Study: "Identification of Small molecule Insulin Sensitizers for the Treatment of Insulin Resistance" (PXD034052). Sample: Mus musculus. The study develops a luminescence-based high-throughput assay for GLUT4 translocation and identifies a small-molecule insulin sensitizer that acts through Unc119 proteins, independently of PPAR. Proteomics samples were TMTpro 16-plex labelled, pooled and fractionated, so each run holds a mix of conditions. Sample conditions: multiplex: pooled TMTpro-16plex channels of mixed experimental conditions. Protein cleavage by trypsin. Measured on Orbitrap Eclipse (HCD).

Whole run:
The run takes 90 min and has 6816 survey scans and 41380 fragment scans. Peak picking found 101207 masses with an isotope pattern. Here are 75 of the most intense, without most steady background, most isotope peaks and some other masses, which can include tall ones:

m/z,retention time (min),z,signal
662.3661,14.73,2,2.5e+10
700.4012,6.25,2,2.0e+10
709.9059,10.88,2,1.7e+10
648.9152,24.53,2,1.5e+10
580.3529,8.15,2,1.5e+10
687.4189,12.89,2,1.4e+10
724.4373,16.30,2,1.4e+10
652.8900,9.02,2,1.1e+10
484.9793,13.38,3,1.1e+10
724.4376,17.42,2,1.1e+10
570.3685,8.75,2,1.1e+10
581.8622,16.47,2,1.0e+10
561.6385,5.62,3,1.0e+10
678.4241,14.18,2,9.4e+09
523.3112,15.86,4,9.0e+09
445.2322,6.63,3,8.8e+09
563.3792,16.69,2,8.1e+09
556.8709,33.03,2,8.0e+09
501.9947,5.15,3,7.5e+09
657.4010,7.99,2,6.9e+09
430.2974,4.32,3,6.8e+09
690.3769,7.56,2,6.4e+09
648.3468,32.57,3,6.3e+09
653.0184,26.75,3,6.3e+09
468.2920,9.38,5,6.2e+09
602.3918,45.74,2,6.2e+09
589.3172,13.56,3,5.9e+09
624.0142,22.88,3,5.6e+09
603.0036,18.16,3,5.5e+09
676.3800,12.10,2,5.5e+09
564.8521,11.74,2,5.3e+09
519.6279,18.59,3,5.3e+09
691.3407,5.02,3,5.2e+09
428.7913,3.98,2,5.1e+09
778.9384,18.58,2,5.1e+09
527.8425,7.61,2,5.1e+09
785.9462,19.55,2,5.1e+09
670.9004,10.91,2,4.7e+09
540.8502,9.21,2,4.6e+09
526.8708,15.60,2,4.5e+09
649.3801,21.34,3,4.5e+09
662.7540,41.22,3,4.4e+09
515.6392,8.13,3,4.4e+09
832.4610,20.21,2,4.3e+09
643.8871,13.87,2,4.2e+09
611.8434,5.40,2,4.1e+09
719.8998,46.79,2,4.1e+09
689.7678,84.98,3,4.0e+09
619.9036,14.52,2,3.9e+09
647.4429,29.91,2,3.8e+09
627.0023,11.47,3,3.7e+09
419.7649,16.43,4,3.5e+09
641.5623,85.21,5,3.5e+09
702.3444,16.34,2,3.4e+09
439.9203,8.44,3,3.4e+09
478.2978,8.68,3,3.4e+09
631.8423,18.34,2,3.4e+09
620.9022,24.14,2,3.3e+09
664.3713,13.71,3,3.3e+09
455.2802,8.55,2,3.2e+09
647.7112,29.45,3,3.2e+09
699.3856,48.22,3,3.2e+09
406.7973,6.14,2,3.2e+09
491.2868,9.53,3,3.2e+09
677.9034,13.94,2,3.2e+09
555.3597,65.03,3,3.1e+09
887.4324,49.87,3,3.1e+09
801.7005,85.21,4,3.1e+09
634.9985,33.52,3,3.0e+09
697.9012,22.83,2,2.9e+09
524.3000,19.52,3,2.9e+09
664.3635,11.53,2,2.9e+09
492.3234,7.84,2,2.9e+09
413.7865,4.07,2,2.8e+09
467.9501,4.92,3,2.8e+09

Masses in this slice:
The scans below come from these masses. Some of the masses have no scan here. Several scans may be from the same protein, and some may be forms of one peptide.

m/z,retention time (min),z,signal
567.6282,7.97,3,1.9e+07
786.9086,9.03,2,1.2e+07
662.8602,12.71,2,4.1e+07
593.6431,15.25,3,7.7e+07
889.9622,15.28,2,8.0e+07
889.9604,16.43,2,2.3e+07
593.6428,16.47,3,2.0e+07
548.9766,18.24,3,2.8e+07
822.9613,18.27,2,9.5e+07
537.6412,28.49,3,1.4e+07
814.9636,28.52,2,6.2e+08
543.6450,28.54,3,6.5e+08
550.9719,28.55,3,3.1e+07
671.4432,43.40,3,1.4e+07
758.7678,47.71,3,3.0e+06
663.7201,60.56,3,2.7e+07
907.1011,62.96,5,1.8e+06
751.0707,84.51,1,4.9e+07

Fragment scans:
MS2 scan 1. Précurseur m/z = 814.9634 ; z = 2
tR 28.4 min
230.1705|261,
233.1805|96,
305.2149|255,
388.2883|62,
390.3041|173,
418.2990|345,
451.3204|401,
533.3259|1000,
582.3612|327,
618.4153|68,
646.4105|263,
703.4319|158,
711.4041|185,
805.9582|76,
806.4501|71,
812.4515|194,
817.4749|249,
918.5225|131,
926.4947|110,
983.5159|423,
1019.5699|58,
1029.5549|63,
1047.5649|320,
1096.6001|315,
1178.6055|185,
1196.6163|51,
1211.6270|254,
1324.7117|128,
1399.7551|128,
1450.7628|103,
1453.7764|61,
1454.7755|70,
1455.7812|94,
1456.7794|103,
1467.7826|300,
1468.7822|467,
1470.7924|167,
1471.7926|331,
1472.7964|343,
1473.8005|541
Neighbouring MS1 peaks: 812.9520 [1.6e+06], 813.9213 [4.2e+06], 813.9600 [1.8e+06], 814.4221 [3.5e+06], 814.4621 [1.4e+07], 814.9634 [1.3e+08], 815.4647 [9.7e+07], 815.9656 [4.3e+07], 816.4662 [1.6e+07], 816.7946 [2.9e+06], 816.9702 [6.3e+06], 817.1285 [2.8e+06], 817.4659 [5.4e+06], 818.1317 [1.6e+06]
Assignment: [TMTpro]-LDIGNTEMK[TMTpro] (very high)
From: B-cell receptor-associated protein 31 (Bcap31, Q61335)
Fragment assignments: 305.21 (intact tag), 390.30 (a1), 418.30 (b1), 451.32 (y1), 533.33 (b2), 582.36 (y2), 618.42 (a3), 646.41 (b3), 703.43 (b4), 711.40 (y3), 805.96 (precursor-H2O++), 806.45 (precursor-NH3++), 812.45 (y4), 817.47 (b5), 918.52 (b6), 926.49 (y5), 983.52 (y6), 1019.57 (a7), 1029.55 (b7-H2O), 1047.56 (b7), 1096.60 (y7), 1178.61 (b8), 1211.63 (y8)

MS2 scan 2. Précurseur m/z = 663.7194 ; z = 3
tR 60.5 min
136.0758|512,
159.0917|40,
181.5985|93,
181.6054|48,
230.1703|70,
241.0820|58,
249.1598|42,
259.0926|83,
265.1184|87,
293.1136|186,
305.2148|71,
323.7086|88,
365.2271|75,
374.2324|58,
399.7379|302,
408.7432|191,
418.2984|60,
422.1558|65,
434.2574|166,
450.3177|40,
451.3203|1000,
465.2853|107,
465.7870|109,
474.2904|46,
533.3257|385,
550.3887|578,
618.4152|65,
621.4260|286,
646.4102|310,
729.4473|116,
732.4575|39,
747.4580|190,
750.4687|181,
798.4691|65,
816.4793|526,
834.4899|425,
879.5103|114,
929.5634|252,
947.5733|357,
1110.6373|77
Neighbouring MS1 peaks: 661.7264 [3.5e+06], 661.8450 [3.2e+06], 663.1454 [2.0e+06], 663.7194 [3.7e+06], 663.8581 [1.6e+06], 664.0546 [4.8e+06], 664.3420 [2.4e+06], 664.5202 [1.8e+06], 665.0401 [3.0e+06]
Assignment: [TMTpro]-EVLTSLYEEAVK[TMTpro] (very high)
From: Alpha-2-macroglobulin (A2M, Q7SIH1, Bos taurus), a common contaminant
Fragment assignments: 136.08 (Y immonium), 241.08 (int EE-H2O), 259.09 (int EE), 265.12 (int YE-CO), 293.11 (int YE), 305.21 (intact tag), 422.16 (int YEE), 434.26 (b1), 451.32 (y1), 533.33 (b2), 550.39 (y2), 618.42 (a3), 621.43 (y3), 646.41 (b3), 729.45 (b4-H2O), 732.46 (y4-H2O), 747.46 (b4), 750.47 (y4), 816.48 (b5-H2O), 834.49 (b5), 879.51 (y5), 929.56 (b6-H2O), 947.57 (b6), 1110.64 (b7)

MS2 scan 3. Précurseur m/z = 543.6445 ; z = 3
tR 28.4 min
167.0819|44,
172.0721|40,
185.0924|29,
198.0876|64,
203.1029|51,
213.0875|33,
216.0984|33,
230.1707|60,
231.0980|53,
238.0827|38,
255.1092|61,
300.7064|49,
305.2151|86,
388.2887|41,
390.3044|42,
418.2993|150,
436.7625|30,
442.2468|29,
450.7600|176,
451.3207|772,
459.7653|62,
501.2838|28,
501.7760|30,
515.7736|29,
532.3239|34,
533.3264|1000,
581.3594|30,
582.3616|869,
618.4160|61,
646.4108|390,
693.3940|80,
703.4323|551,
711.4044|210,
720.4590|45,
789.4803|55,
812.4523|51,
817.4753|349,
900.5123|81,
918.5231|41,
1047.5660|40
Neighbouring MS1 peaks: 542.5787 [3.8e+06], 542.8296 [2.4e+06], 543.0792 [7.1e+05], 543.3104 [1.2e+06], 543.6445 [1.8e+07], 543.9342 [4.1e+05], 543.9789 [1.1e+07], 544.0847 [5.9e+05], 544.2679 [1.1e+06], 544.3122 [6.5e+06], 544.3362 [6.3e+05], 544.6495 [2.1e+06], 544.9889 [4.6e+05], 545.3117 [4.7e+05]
The same neutral mass as scan 1, in a different charge state and at about the same time. The peaks in common include scan 1's b4, b5, b6, b7, y1, y2, y3 and y4.
Assignment: [TMTpro]-LDIGNTEMK[TMTpro] (very high)
From: B-cell receptor-associated protein 31 (Bcap31, Q61335)
Fragment assignments: 172.07 (int GN), 198.09 (int NT-H2O), 203.10 (int TE-CO), 213.09 (int TE-H2O), 216.10 (int NT), 231.10 (int TE), 305.22 (intact tag), 390.30 (a1), 418.30 (b1), 451.32 (y1), 533.33 (b2), 582.36 (y2), 618.42 (a3), 646.41 (b3), 693.39 (y3-H2O), 703.43 (b4), 711.40 (y3), 789.48 (a5), 812.45 (y4), 817.48 (b5), 900.51 (b6-H2O), 918.52 (b6), 1047.57 (b7)

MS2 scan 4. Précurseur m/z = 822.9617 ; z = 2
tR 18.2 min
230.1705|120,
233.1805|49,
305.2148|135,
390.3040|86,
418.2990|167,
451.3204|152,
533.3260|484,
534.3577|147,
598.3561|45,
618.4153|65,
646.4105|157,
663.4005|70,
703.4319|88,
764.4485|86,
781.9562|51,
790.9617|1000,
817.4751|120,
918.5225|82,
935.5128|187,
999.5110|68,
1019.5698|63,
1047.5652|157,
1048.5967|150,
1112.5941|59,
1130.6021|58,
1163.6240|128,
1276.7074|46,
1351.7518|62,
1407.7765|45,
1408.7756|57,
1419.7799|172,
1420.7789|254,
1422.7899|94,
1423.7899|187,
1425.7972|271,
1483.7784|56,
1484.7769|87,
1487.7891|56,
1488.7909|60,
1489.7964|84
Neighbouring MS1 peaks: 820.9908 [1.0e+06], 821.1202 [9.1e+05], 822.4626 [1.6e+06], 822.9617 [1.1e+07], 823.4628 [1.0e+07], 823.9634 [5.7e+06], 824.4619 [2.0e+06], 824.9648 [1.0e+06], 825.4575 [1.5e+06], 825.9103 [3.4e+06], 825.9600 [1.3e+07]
Compared with scan 1, the neutral mass is about 16.00 Da heavier. Shared peaks include scan 1's b1, b2, b3, b4, b5, b6, b7 and y1. Shifted by that mass: scan 1's y2 to 598.36, y6 to 999.51, y7 to 1112.59.
Assignment: [TMTpro]-LDIGNTEM[Oxidation]K[TMTpro] (very high)
From: B-cell receptor-associated protein 31 (Bcap31, Q61335)
Fragment assignments: 305.21 (intact tag), 390.30 (a1), 418.30 (b1), 451.32 (y1), 533.33 (b2), 534.36 (y2-CH4SO), 598.36 (y2), 618.42 (a3), 646.41 (b3), 663.40 (y3-CH4SO), 703.43 (b4), 764.45 (y4-CH4SO), 790.96 (precursor-CH4SO++), 817.48 (b5), 918.52 (b6), 935.51 (y6-CH4SO), 999.51 (y6), 1019.57 (a7), 1047.57 (b7), 1048.60 (y7-CH4SO), 1112.59 (y7), 1130.60 (b8-CH4SO), 1163.62 (y8-CH4SO)

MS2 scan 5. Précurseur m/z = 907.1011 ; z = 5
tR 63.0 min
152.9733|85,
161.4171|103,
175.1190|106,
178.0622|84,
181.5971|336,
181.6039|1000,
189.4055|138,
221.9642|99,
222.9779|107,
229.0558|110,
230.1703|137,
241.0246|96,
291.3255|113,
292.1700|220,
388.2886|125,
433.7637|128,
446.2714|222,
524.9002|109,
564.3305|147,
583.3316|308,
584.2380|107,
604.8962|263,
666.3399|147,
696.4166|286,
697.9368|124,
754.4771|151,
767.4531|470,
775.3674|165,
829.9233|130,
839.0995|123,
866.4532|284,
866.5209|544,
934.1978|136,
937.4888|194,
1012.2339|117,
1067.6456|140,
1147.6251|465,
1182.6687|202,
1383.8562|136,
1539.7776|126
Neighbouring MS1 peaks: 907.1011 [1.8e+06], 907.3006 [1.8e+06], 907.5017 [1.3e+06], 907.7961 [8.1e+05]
Assignment: [TMTpro]-ATSIVK[TMTpro]WISK[TMTpro]QQNC[Carbamidomethyl]QGGFSSTQDTVVALHALSR via the M+1 peak (moderate)
From: Alpha-2-macroglobulin (A2M, Q7SIH1, Bos taurus), a common contaminant, if the peptide is right
Fragment assignments: 175.12 (y1), 292.17 (y5++), 433.76 (y8++), 446.27 (y4), 564.33 (b3), 583.33 (y5), 604.90 (b6++), 696.42 (y6), 697.94 (b7++), 754.48 (b8++), 767.45 (y7), 866.45 (y16++), 866.52 (y8)

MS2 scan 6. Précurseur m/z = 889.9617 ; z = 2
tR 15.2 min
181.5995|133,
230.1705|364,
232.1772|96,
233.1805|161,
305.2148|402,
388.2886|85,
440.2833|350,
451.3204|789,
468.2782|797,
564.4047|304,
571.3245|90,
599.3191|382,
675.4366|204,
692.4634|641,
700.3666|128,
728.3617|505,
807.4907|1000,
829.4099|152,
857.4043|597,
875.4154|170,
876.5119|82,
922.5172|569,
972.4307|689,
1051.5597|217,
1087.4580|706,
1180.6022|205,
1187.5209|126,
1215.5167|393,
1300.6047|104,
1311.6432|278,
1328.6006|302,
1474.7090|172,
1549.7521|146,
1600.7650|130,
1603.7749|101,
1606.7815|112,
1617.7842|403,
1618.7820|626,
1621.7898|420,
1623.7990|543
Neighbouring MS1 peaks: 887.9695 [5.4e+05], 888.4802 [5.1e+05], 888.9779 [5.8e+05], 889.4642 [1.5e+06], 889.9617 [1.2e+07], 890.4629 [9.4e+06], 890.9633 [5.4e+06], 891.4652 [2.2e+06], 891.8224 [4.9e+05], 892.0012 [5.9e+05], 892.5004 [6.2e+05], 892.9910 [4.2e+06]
Assignment: [TMTpro]-YMEEN[Deamidated]DQLK[TMTpro] (very high)
From: B-cell receptor-associated protein 31 (Bcap31, Q61335)
Fragment assignments: 305.21 (intact tag), 440.28 (a1), 451.32 (y1), 468.28 (b1), 564.40 (y2), 571.32 (a2), 599.32 (b2), 675.44 (y3-NH3), 692.46 (y3), 700.37 (a3), 728.36 (b3), 807.49 (y4), 829.41 (a4), 857.40 (b4), 922.52 (y5), 972.43 (b5), 1051.56 (y6), 1087.46 (b6), 1180.60 (y7), 1187.52 (a7), 1215.52 (b7), 1300.60 (a8), 1311.64 (y8), 1328.60 (b8)

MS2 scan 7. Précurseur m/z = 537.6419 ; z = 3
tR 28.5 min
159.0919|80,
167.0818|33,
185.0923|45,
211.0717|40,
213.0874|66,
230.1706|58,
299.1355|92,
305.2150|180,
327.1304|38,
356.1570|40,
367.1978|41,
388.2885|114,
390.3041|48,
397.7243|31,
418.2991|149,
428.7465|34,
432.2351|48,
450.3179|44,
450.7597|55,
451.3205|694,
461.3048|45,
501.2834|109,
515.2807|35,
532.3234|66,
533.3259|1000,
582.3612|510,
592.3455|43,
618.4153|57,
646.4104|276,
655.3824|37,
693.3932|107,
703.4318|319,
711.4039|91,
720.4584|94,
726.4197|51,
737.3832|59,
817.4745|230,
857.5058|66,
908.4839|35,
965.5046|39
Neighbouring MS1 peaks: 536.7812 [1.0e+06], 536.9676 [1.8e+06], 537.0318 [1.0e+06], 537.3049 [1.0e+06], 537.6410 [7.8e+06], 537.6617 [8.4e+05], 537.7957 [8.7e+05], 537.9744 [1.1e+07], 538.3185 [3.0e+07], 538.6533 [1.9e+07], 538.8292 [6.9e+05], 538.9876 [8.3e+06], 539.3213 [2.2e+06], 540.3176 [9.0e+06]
Relative to scan 3, the neutral mass is about 18.01 Da lighter. Shared peaks include that scan's b1, b2, b3, b4, b5, y1, y2 and y3.
Assignment: [TMTpro]-LDIGNT[Dehydrated]EMK[TMTpro] (high)
From: B-cell receptor-associated protein 31 (Bcap31, Q61335)
Fragment assignments: 185.09 (int T[Dehydrated]E-CO), 213.09 (int T[Dehydrated]E), 305.22 (intact tag), 327.13 (int NT[Dehydrated]E), 390.30 (a1), 397.72 (y4++), 418.30 (b1), 451.32 (y1), 533.33 (b2), 582.36 (y2), 618.42 (a3), 646.41 (b3), 693.39 (y3-H2O), 703.43 (b4), 711.40 (y3), 817.47 (b5), 908.48 (y5), 965.50 (y6)

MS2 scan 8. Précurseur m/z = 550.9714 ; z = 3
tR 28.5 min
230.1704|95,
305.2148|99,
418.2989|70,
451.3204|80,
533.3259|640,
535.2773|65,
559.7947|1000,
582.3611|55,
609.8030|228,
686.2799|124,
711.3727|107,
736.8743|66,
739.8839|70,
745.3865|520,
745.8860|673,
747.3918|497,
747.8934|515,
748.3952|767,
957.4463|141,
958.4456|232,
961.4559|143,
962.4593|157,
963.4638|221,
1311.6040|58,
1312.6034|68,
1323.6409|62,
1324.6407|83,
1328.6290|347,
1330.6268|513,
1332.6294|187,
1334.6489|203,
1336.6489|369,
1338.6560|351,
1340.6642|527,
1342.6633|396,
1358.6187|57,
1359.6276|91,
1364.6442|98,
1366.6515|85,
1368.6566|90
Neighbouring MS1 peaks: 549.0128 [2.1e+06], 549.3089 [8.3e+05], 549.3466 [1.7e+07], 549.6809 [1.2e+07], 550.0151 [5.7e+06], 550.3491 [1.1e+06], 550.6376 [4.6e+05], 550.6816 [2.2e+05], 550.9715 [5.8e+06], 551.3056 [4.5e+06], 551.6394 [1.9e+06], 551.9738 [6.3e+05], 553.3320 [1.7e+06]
Relative to scan 1, this peptide measures about 21.98 Da heavier. Shared peaks include that scan's b1, b2, y1 and y2.
Assignment: [TMTpro]-LDIGNTEMK[TMTpro] + a sodium ion in place of a proton (+21.982 Da) (site open) (high)
From: B-cell receptor-associated protein 31 (Bcap31, Q61335)
Fragment assignments: 305.21 (intact tag), 418.30 (b1), 451.32 (y1), 533.33 (b2), 559.79 (y7++), 582.36 (y2)

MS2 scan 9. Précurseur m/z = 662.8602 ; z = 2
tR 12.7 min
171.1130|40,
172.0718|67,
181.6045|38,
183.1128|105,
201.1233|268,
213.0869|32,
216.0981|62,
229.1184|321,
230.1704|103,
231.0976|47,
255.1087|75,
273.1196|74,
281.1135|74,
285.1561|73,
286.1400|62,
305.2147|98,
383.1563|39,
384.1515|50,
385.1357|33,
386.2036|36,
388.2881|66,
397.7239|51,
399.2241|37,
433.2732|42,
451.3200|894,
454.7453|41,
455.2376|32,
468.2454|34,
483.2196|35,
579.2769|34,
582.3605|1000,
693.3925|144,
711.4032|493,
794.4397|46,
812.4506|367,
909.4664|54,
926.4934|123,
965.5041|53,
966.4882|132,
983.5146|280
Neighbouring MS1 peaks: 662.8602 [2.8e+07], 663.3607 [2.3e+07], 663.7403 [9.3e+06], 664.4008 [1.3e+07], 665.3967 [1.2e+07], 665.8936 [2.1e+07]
Compared with scan 3, the neutral mass is about 304.21 Da lighter. The peaks in common include scan 3's y1, y2, y3 and y4. Shifted by that mass: that scan's b2 to 229.12, b4 to 399.22.
Assignment: LDIGNTEMK[TMTpro] (very high)
From: B-cell receptor-associated protein 31 (Bcap31, Q61335)
Fragment assignments: 171.11 (int IG), 172.07 (int GN), 201.12 (a2), 213.09 (int TE-H2O), 216.10 (int NT), 229.12 (b2), 231.10 (int TE), 255.11 (int GNT-H2O), 273.12 (int GNT), 285.16 (int IGN), 286.14 (int DIG), 305.21 (intact tag), 386.20 (int IGNT), 397.72 (y4-H2O++), 399.22 (b4), 451.32 (y1), 454.75 (y5-H2O++), 455.24 (y5-NH3++), 582.36 (y2), 693.39 (y3-H2O), 711.40 (y3), 794.44 (y4-H2O), 812.45 (y4), 909.47 (y5-NH3), 926.49 (y5), 965.50 (y6-H2O), 966.49 (y6-NH3), 983.51 (y6)

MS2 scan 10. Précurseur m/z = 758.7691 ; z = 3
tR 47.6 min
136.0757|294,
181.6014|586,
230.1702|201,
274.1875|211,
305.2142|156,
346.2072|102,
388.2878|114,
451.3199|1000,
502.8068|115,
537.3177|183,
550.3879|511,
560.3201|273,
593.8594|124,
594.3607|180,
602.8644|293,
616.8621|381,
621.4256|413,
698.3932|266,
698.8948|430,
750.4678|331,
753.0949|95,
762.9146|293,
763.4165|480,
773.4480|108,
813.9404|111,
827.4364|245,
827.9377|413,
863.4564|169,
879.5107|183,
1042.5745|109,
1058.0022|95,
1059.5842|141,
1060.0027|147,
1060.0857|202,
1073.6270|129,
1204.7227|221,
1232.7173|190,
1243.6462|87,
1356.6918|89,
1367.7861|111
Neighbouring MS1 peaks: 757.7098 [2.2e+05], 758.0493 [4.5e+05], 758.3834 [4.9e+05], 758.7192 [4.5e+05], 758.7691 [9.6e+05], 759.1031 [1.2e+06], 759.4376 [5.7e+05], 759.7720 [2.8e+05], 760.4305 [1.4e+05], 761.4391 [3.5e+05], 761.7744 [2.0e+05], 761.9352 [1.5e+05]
Compared with scan 2, this peptide measures about 285.15 Da heavier. The peaks in common include scan 2's y1, y2, y3, y4 and y5. Shifted by that mass: that scan's b6 to 1232.72 (b8 here).
Assignment: [TMTpro]-RTEVLTS[Formyl]LYEEAVK[TMTpro] (high)
From: Alpha-2-macroglobulin (A2M, Q7SIH1, Bos taurus), a common contaminant
Fragment assignments: 136.08 (Y immonium), 305.21 (intact tag), 346.21 (b3++), 451.32 (y1), 502.81 (b6++), 550.39 (y2), 560.32 (b7++), 616.86 (b8++), 621.43 (y3), 698.39 (b9++), 698.89 (b9++ 13C), 750.47 (y4), 753.09 (precursor-NH3+++), 762.91 (b10++), 763.42 (b10++ 13C), 773.45 (b4-NH3), 827.44 (b11++), 827.94 (b11++ 13C), 879.51 (y5), 1042.57 (y6), 1204.72 (a8), 1232.72 (b8)

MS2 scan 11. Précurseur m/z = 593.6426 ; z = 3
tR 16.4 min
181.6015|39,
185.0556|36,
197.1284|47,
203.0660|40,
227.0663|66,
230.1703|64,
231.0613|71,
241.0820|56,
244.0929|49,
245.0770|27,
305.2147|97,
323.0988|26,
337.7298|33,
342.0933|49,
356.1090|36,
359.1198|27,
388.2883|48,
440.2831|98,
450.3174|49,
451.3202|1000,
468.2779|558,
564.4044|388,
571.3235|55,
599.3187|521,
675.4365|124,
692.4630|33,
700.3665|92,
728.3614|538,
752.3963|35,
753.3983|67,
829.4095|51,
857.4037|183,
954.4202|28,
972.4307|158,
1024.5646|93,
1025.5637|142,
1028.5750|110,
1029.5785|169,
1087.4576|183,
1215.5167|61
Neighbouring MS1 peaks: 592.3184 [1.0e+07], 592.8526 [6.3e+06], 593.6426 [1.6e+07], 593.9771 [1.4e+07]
The same neutral mass as scan 6, at another charge. Recurring here: that scan's b3, b4, b5, b6, b7, y1, y2 and y3.
Assignment: [TMTpro]-YMEEN[Deamidated]DQLK[TMTpro] (very high)
From: B-cell receptor-associated protein 31 (Bcap31, Q61335)
Fragment assignments: 203.07 (int N[Deamidated]D-CO), 227.07 (int EN[Deamidated]-H2O), 231.06 (int N[Deamidated]D), 244.09 (int DQ), 245.08 (int EN[Deamidated]), 305.21 (intact tag), 359.12 (int N[Deamidated]DQ), 440.28 (a1), 451.32 (y1), 468.28 (b1), 564.40 (y2), 571.32 (a2), 599.32 (b2), 675.44 (y3-NH3), 692.46 (y3), 700.37 (a3), 728.36 (b3), 829.41 (a4), 857.40 (b4), 954.42 (b5-H2O), 972.43 (b5), 1087.46 (b6), 1215.52 (b7)

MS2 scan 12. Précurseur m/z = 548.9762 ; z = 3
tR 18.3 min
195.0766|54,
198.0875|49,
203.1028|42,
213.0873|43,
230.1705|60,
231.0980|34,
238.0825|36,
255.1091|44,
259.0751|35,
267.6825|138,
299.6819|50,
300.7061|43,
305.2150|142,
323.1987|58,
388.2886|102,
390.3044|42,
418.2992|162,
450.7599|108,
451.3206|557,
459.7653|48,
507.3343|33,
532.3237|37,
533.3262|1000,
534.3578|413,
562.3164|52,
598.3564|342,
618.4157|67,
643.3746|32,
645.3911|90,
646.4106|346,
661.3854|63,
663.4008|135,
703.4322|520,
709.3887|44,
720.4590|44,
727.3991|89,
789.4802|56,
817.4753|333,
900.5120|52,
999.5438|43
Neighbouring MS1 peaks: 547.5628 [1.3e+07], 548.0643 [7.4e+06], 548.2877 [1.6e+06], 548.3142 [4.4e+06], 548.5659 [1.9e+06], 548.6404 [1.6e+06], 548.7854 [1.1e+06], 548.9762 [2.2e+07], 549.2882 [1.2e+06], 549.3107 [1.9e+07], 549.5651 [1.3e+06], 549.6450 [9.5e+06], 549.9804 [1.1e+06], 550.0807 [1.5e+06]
The same neutral mass as scan 4, in a different charge state and at about the same time. Shared peaks include scan 4's b1, b2, b3, b4, b5, y1 and y2.
Assignment: [TMTpro]-LDIGNTEM[Oxidation]K[TMTpro] (very high)
From: B-cell receptor-associated protein 31 (Bcap31, Q61335)
Fragment assignments: 203.10 (int TE-CO), 213.09 (int TE-H2O), 231.10 (int TE), 267.68 (y2-CH4SO++), 299.68 (y2++), 305.22 (intact tag), 390.30 (a1), 418.30 (b1), 451.32 (y1), 533.33 (b2), 534.36 (y2-CH4SO), 598.36 (y2), 618.42 (a3), 646.41 (b3), 663.40 (y3-CH4SO), 703.43 (b4), 709.39 (y3-H2O), 727.40 (y3), 789.48 (a5), 817.48 (b5), 900.51 (b6-H2O)

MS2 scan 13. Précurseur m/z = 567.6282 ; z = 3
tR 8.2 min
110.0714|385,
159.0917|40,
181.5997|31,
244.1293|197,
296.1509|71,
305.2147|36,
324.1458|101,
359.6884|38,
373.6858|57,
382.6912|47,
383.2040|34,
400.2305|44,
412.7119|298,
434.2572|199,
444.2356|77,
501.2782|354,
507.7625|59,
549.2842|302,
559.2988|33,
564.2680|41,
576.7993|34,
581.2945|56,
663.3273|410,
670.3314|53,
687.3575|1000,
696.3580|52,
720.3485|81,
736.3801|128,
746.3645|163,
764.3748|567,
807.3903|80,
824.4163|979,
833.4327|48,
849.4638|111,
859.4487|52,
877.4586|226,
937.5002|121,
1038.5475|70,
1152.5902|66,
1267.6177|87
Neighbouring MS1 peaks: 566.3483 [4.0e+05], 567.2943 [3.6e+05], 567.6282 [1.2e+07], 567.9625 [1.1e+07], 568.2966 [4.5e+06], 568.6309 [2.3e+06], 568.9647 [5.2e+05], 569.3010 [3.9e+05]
Assignment: [TMTpro]-EDNTIHWTRPQ (very high)
From: Alpha-2-macroglobulin (A2M, Q7SIH1, Bos taurus), a common contaminant
Fragment assignments: 110.07 (H immonium), 159.09 (W immonium), 244.13 (y2), 296.15 (int HW-CO), 305.21 (intact tag), 324.15 (int HW), 383.20 (y3-NH3), 400.23 (y3), 412.71 (y6++), 434.26 (b1), 444.24 (int WTR), 501.28 (y4), 507.76 (b6++), 549.28 (b2), 576.80 (y9++), 581.29 (int HWTR), 663.33 (b3), 670.33 (y5-NH3), 687.36 (y5), 736.38 (a4), 746.36 (b4-H2O), 764.37 (b4), 807.39 (y6-NH3), 824.42 (y6), 849.46 (a5), 859.45 (b5-H2O), 877.46 (b5), 937.50 (y7), 1038.55 (y8), 1152.59 (y9), 1267.62 (y10)

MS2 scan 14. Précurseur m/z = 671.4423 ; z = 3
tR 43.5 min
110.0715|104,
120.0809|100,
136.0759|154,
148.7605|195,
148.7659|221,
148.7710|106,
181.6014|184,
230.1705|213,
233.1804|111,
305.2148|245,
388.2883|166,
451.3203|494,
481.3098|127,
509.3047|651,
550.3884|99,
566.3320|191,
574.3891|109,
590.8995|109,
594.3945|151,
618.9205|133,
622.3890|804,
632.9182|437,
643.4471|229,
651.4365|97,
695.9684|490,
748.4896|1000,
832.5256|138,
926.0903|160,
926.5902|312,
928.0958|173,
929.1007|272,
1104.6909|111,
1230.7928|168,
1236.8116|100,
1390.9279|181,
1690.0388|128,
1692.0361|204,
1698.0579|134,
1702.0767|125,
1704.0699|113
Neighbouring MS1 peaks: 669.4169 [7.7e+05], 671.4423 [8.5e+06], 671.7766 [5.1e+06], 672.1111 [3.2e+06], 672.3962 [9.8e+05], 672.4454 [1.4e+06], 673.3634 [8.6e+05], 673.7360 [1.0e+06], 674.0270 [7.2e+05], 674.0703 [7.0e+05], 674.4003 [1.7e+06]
Assignment: [TMTpro]-GFIPLK[TMTpro]PTVK[TMTpro] (very high)
From: Alpha-2-macroglobulin (A2M, Q7SIH1, Bos taurus) (or a close relative), a common contaminant
Fragment assignments: 120.08 (F immonium), 305.21 (intact tag), 451.32 (y1), 481.31 (a2), 509.30 (b2), 550.39 (y2), 590.90 (y5++), 594.39 (a3), 622.39 (b3), 632.92 (b6++), 643.45 (int PLK[TMTpro]), 651.44 (y3), 695.97 (y7++), 748.49 (y4), 832.53 (b5), 1390.93 (y7)

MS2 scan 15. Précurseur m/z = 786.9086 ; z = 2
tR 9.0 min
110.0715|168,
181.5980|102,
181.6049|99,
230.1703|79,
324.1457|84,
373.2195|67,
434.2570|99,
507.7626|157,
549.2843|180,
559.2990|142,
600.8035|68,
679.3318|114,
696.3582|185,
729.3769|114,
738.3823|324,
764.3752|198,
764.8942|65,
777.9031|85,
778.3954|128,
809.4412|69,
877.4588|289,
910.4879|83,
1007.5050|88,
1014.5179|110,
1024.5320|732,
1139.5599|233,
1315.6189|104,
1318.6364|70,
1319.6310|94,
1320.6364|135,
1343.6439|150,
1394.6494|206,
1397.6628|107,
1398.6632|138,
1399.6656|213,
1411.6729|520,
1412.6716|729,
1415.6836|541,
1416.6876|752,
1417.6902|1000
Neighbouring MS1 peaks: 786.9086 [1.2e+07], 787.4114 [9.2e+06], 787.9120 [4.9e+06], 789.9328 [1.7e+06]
Compared with scan 13, the neutral mass is about 128.06 Da lighter. Shared peaks include scan 13's b1, b2, b4, b5 and b6++. Shifted by that mass: scan 13's y4 to 373.22 (y3 here), y5 to 559.30 (y4 here), y6 to 696.36 (y5 here), y7 to 809.44 (y6 here), y8 to 910.49 (y7 here).
Assignment: [TMTpro]-EDNTIHWTRP (very high)
From: Alpha-2-macroglobulin (A2M, Q7SIH1, Bos taurus), a common contaminant
Fragment assignments: 110.07 (H immonium), 373.22 (y3), 434.26 (b1), 507.76 (b6++), 549.28 (b2), 559.30 (y4), 600.80 (b7++), 679.33 (y5-NH3), 696.36 (y5), 729.38 (b9++), 764.38 (b4), 777.90 (precursor-H2O++), 778.40 (precursor-NH3++), 809.44 (y6), 877.46 (b5), 910.49 (y7), 1007.51 (y8-NH3), 1014.52 (b6), 1024.53 (y8), 1139.56 (y9)

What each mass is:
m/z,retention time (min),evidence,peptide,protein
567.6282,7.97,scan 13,[TMTpro]-EDNTIHWTRPQ,"A2M of Bos taurus, a contaminant"
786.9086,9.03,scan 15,[TMTpro]-EDNTIHWTRP,"A2M of Bos taurus, a contaminant"
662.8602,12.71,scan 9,LDIGNTEMK[TMTpro],Bcap31
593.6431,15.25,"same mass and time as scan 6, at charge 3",[TMTpro]-YMEEN[Deamidated]DQLK[TMTpro],Bcap31
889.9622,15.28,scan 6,[TMTpro]-YMEEN[Deamidated]DQLK[TMTpro],Bcap31
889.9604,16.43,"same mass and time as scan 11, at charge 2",[TMTpro]-YMEEN[Deamidated]DQLK[TMTpro],Bcap31
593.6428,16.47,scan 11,[TMTpro]-YMEEN[Deamidated]DQLK[TMTpro],Bcap31
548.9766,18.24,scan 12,[TMTpro]-LDIGNTEM[Oxidation]K[TMTpro],Bcap31
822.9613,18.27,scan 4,[TMTpro]-LDIGNTEM[Oxidation]K[TMTpro],Bcap31
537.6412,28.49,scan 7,[TMTpro]-LDIGNT[Dehydrated]EMK[TMTpro],Bcap31
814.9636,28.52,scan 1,[TMTpro]-LDIGNTEMK[TMTpro],Bcap31
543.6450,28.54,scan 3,[TMTpro]-LDIGNTEMK[TMTpro],Bcap31
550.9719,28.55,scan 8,[TMTpro]-LDIGNTEMK[TMTpro] with a sodium ion in place of a proton (+21.982 Da); the site is not settled,Bcap31
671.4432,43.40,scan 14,[TMTpro]-GFIPLK[TMTpro]PTVK[TMTpro],"A2M of Bos taurus (or a close relative), a contaminant"
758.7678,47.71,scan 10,[TMTpro]-RTEVLTS[Formyl]LYEEAVK[TMTpro],"A2M of Bos taurus, a contaminant"
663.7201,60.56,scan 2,[TMTpro]-EVLTSLYEEAVK[TMTpro],"A2M of Bos taurus, a contaminant"
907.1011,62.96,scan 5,[TMTpro]-ATSIVK[TMTpro]WISK[TMTpro]QQNC[Carbamidomethyl]QGGFSSTQDTVVALHALSR via the M+1 peak (uncertain),"A2M of Bos taurus, a contaminant, if the peptide is right"
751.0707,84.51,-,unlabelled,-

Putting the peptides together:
- Scans 1, 3, 4, 6, 7, 8, 9, 11 and 12: 2 peptides of B-cell receptor-associated protein 31 (Bcap31, Q61335). These scans cover residues 150-158 and 168-176 of its 245 residues.
- Scans 2, 10, 13, 14 and 15: 5 peptides of Alpha-2-macroglobulin (A2M, Q7SIH1, Bos taurus), a common contaminant. These scans cover residues 1200-1224 and 1425-1434 of its 1510 residues. 1 of the peptides could also come from a close relative. Scan 5 may belong here too.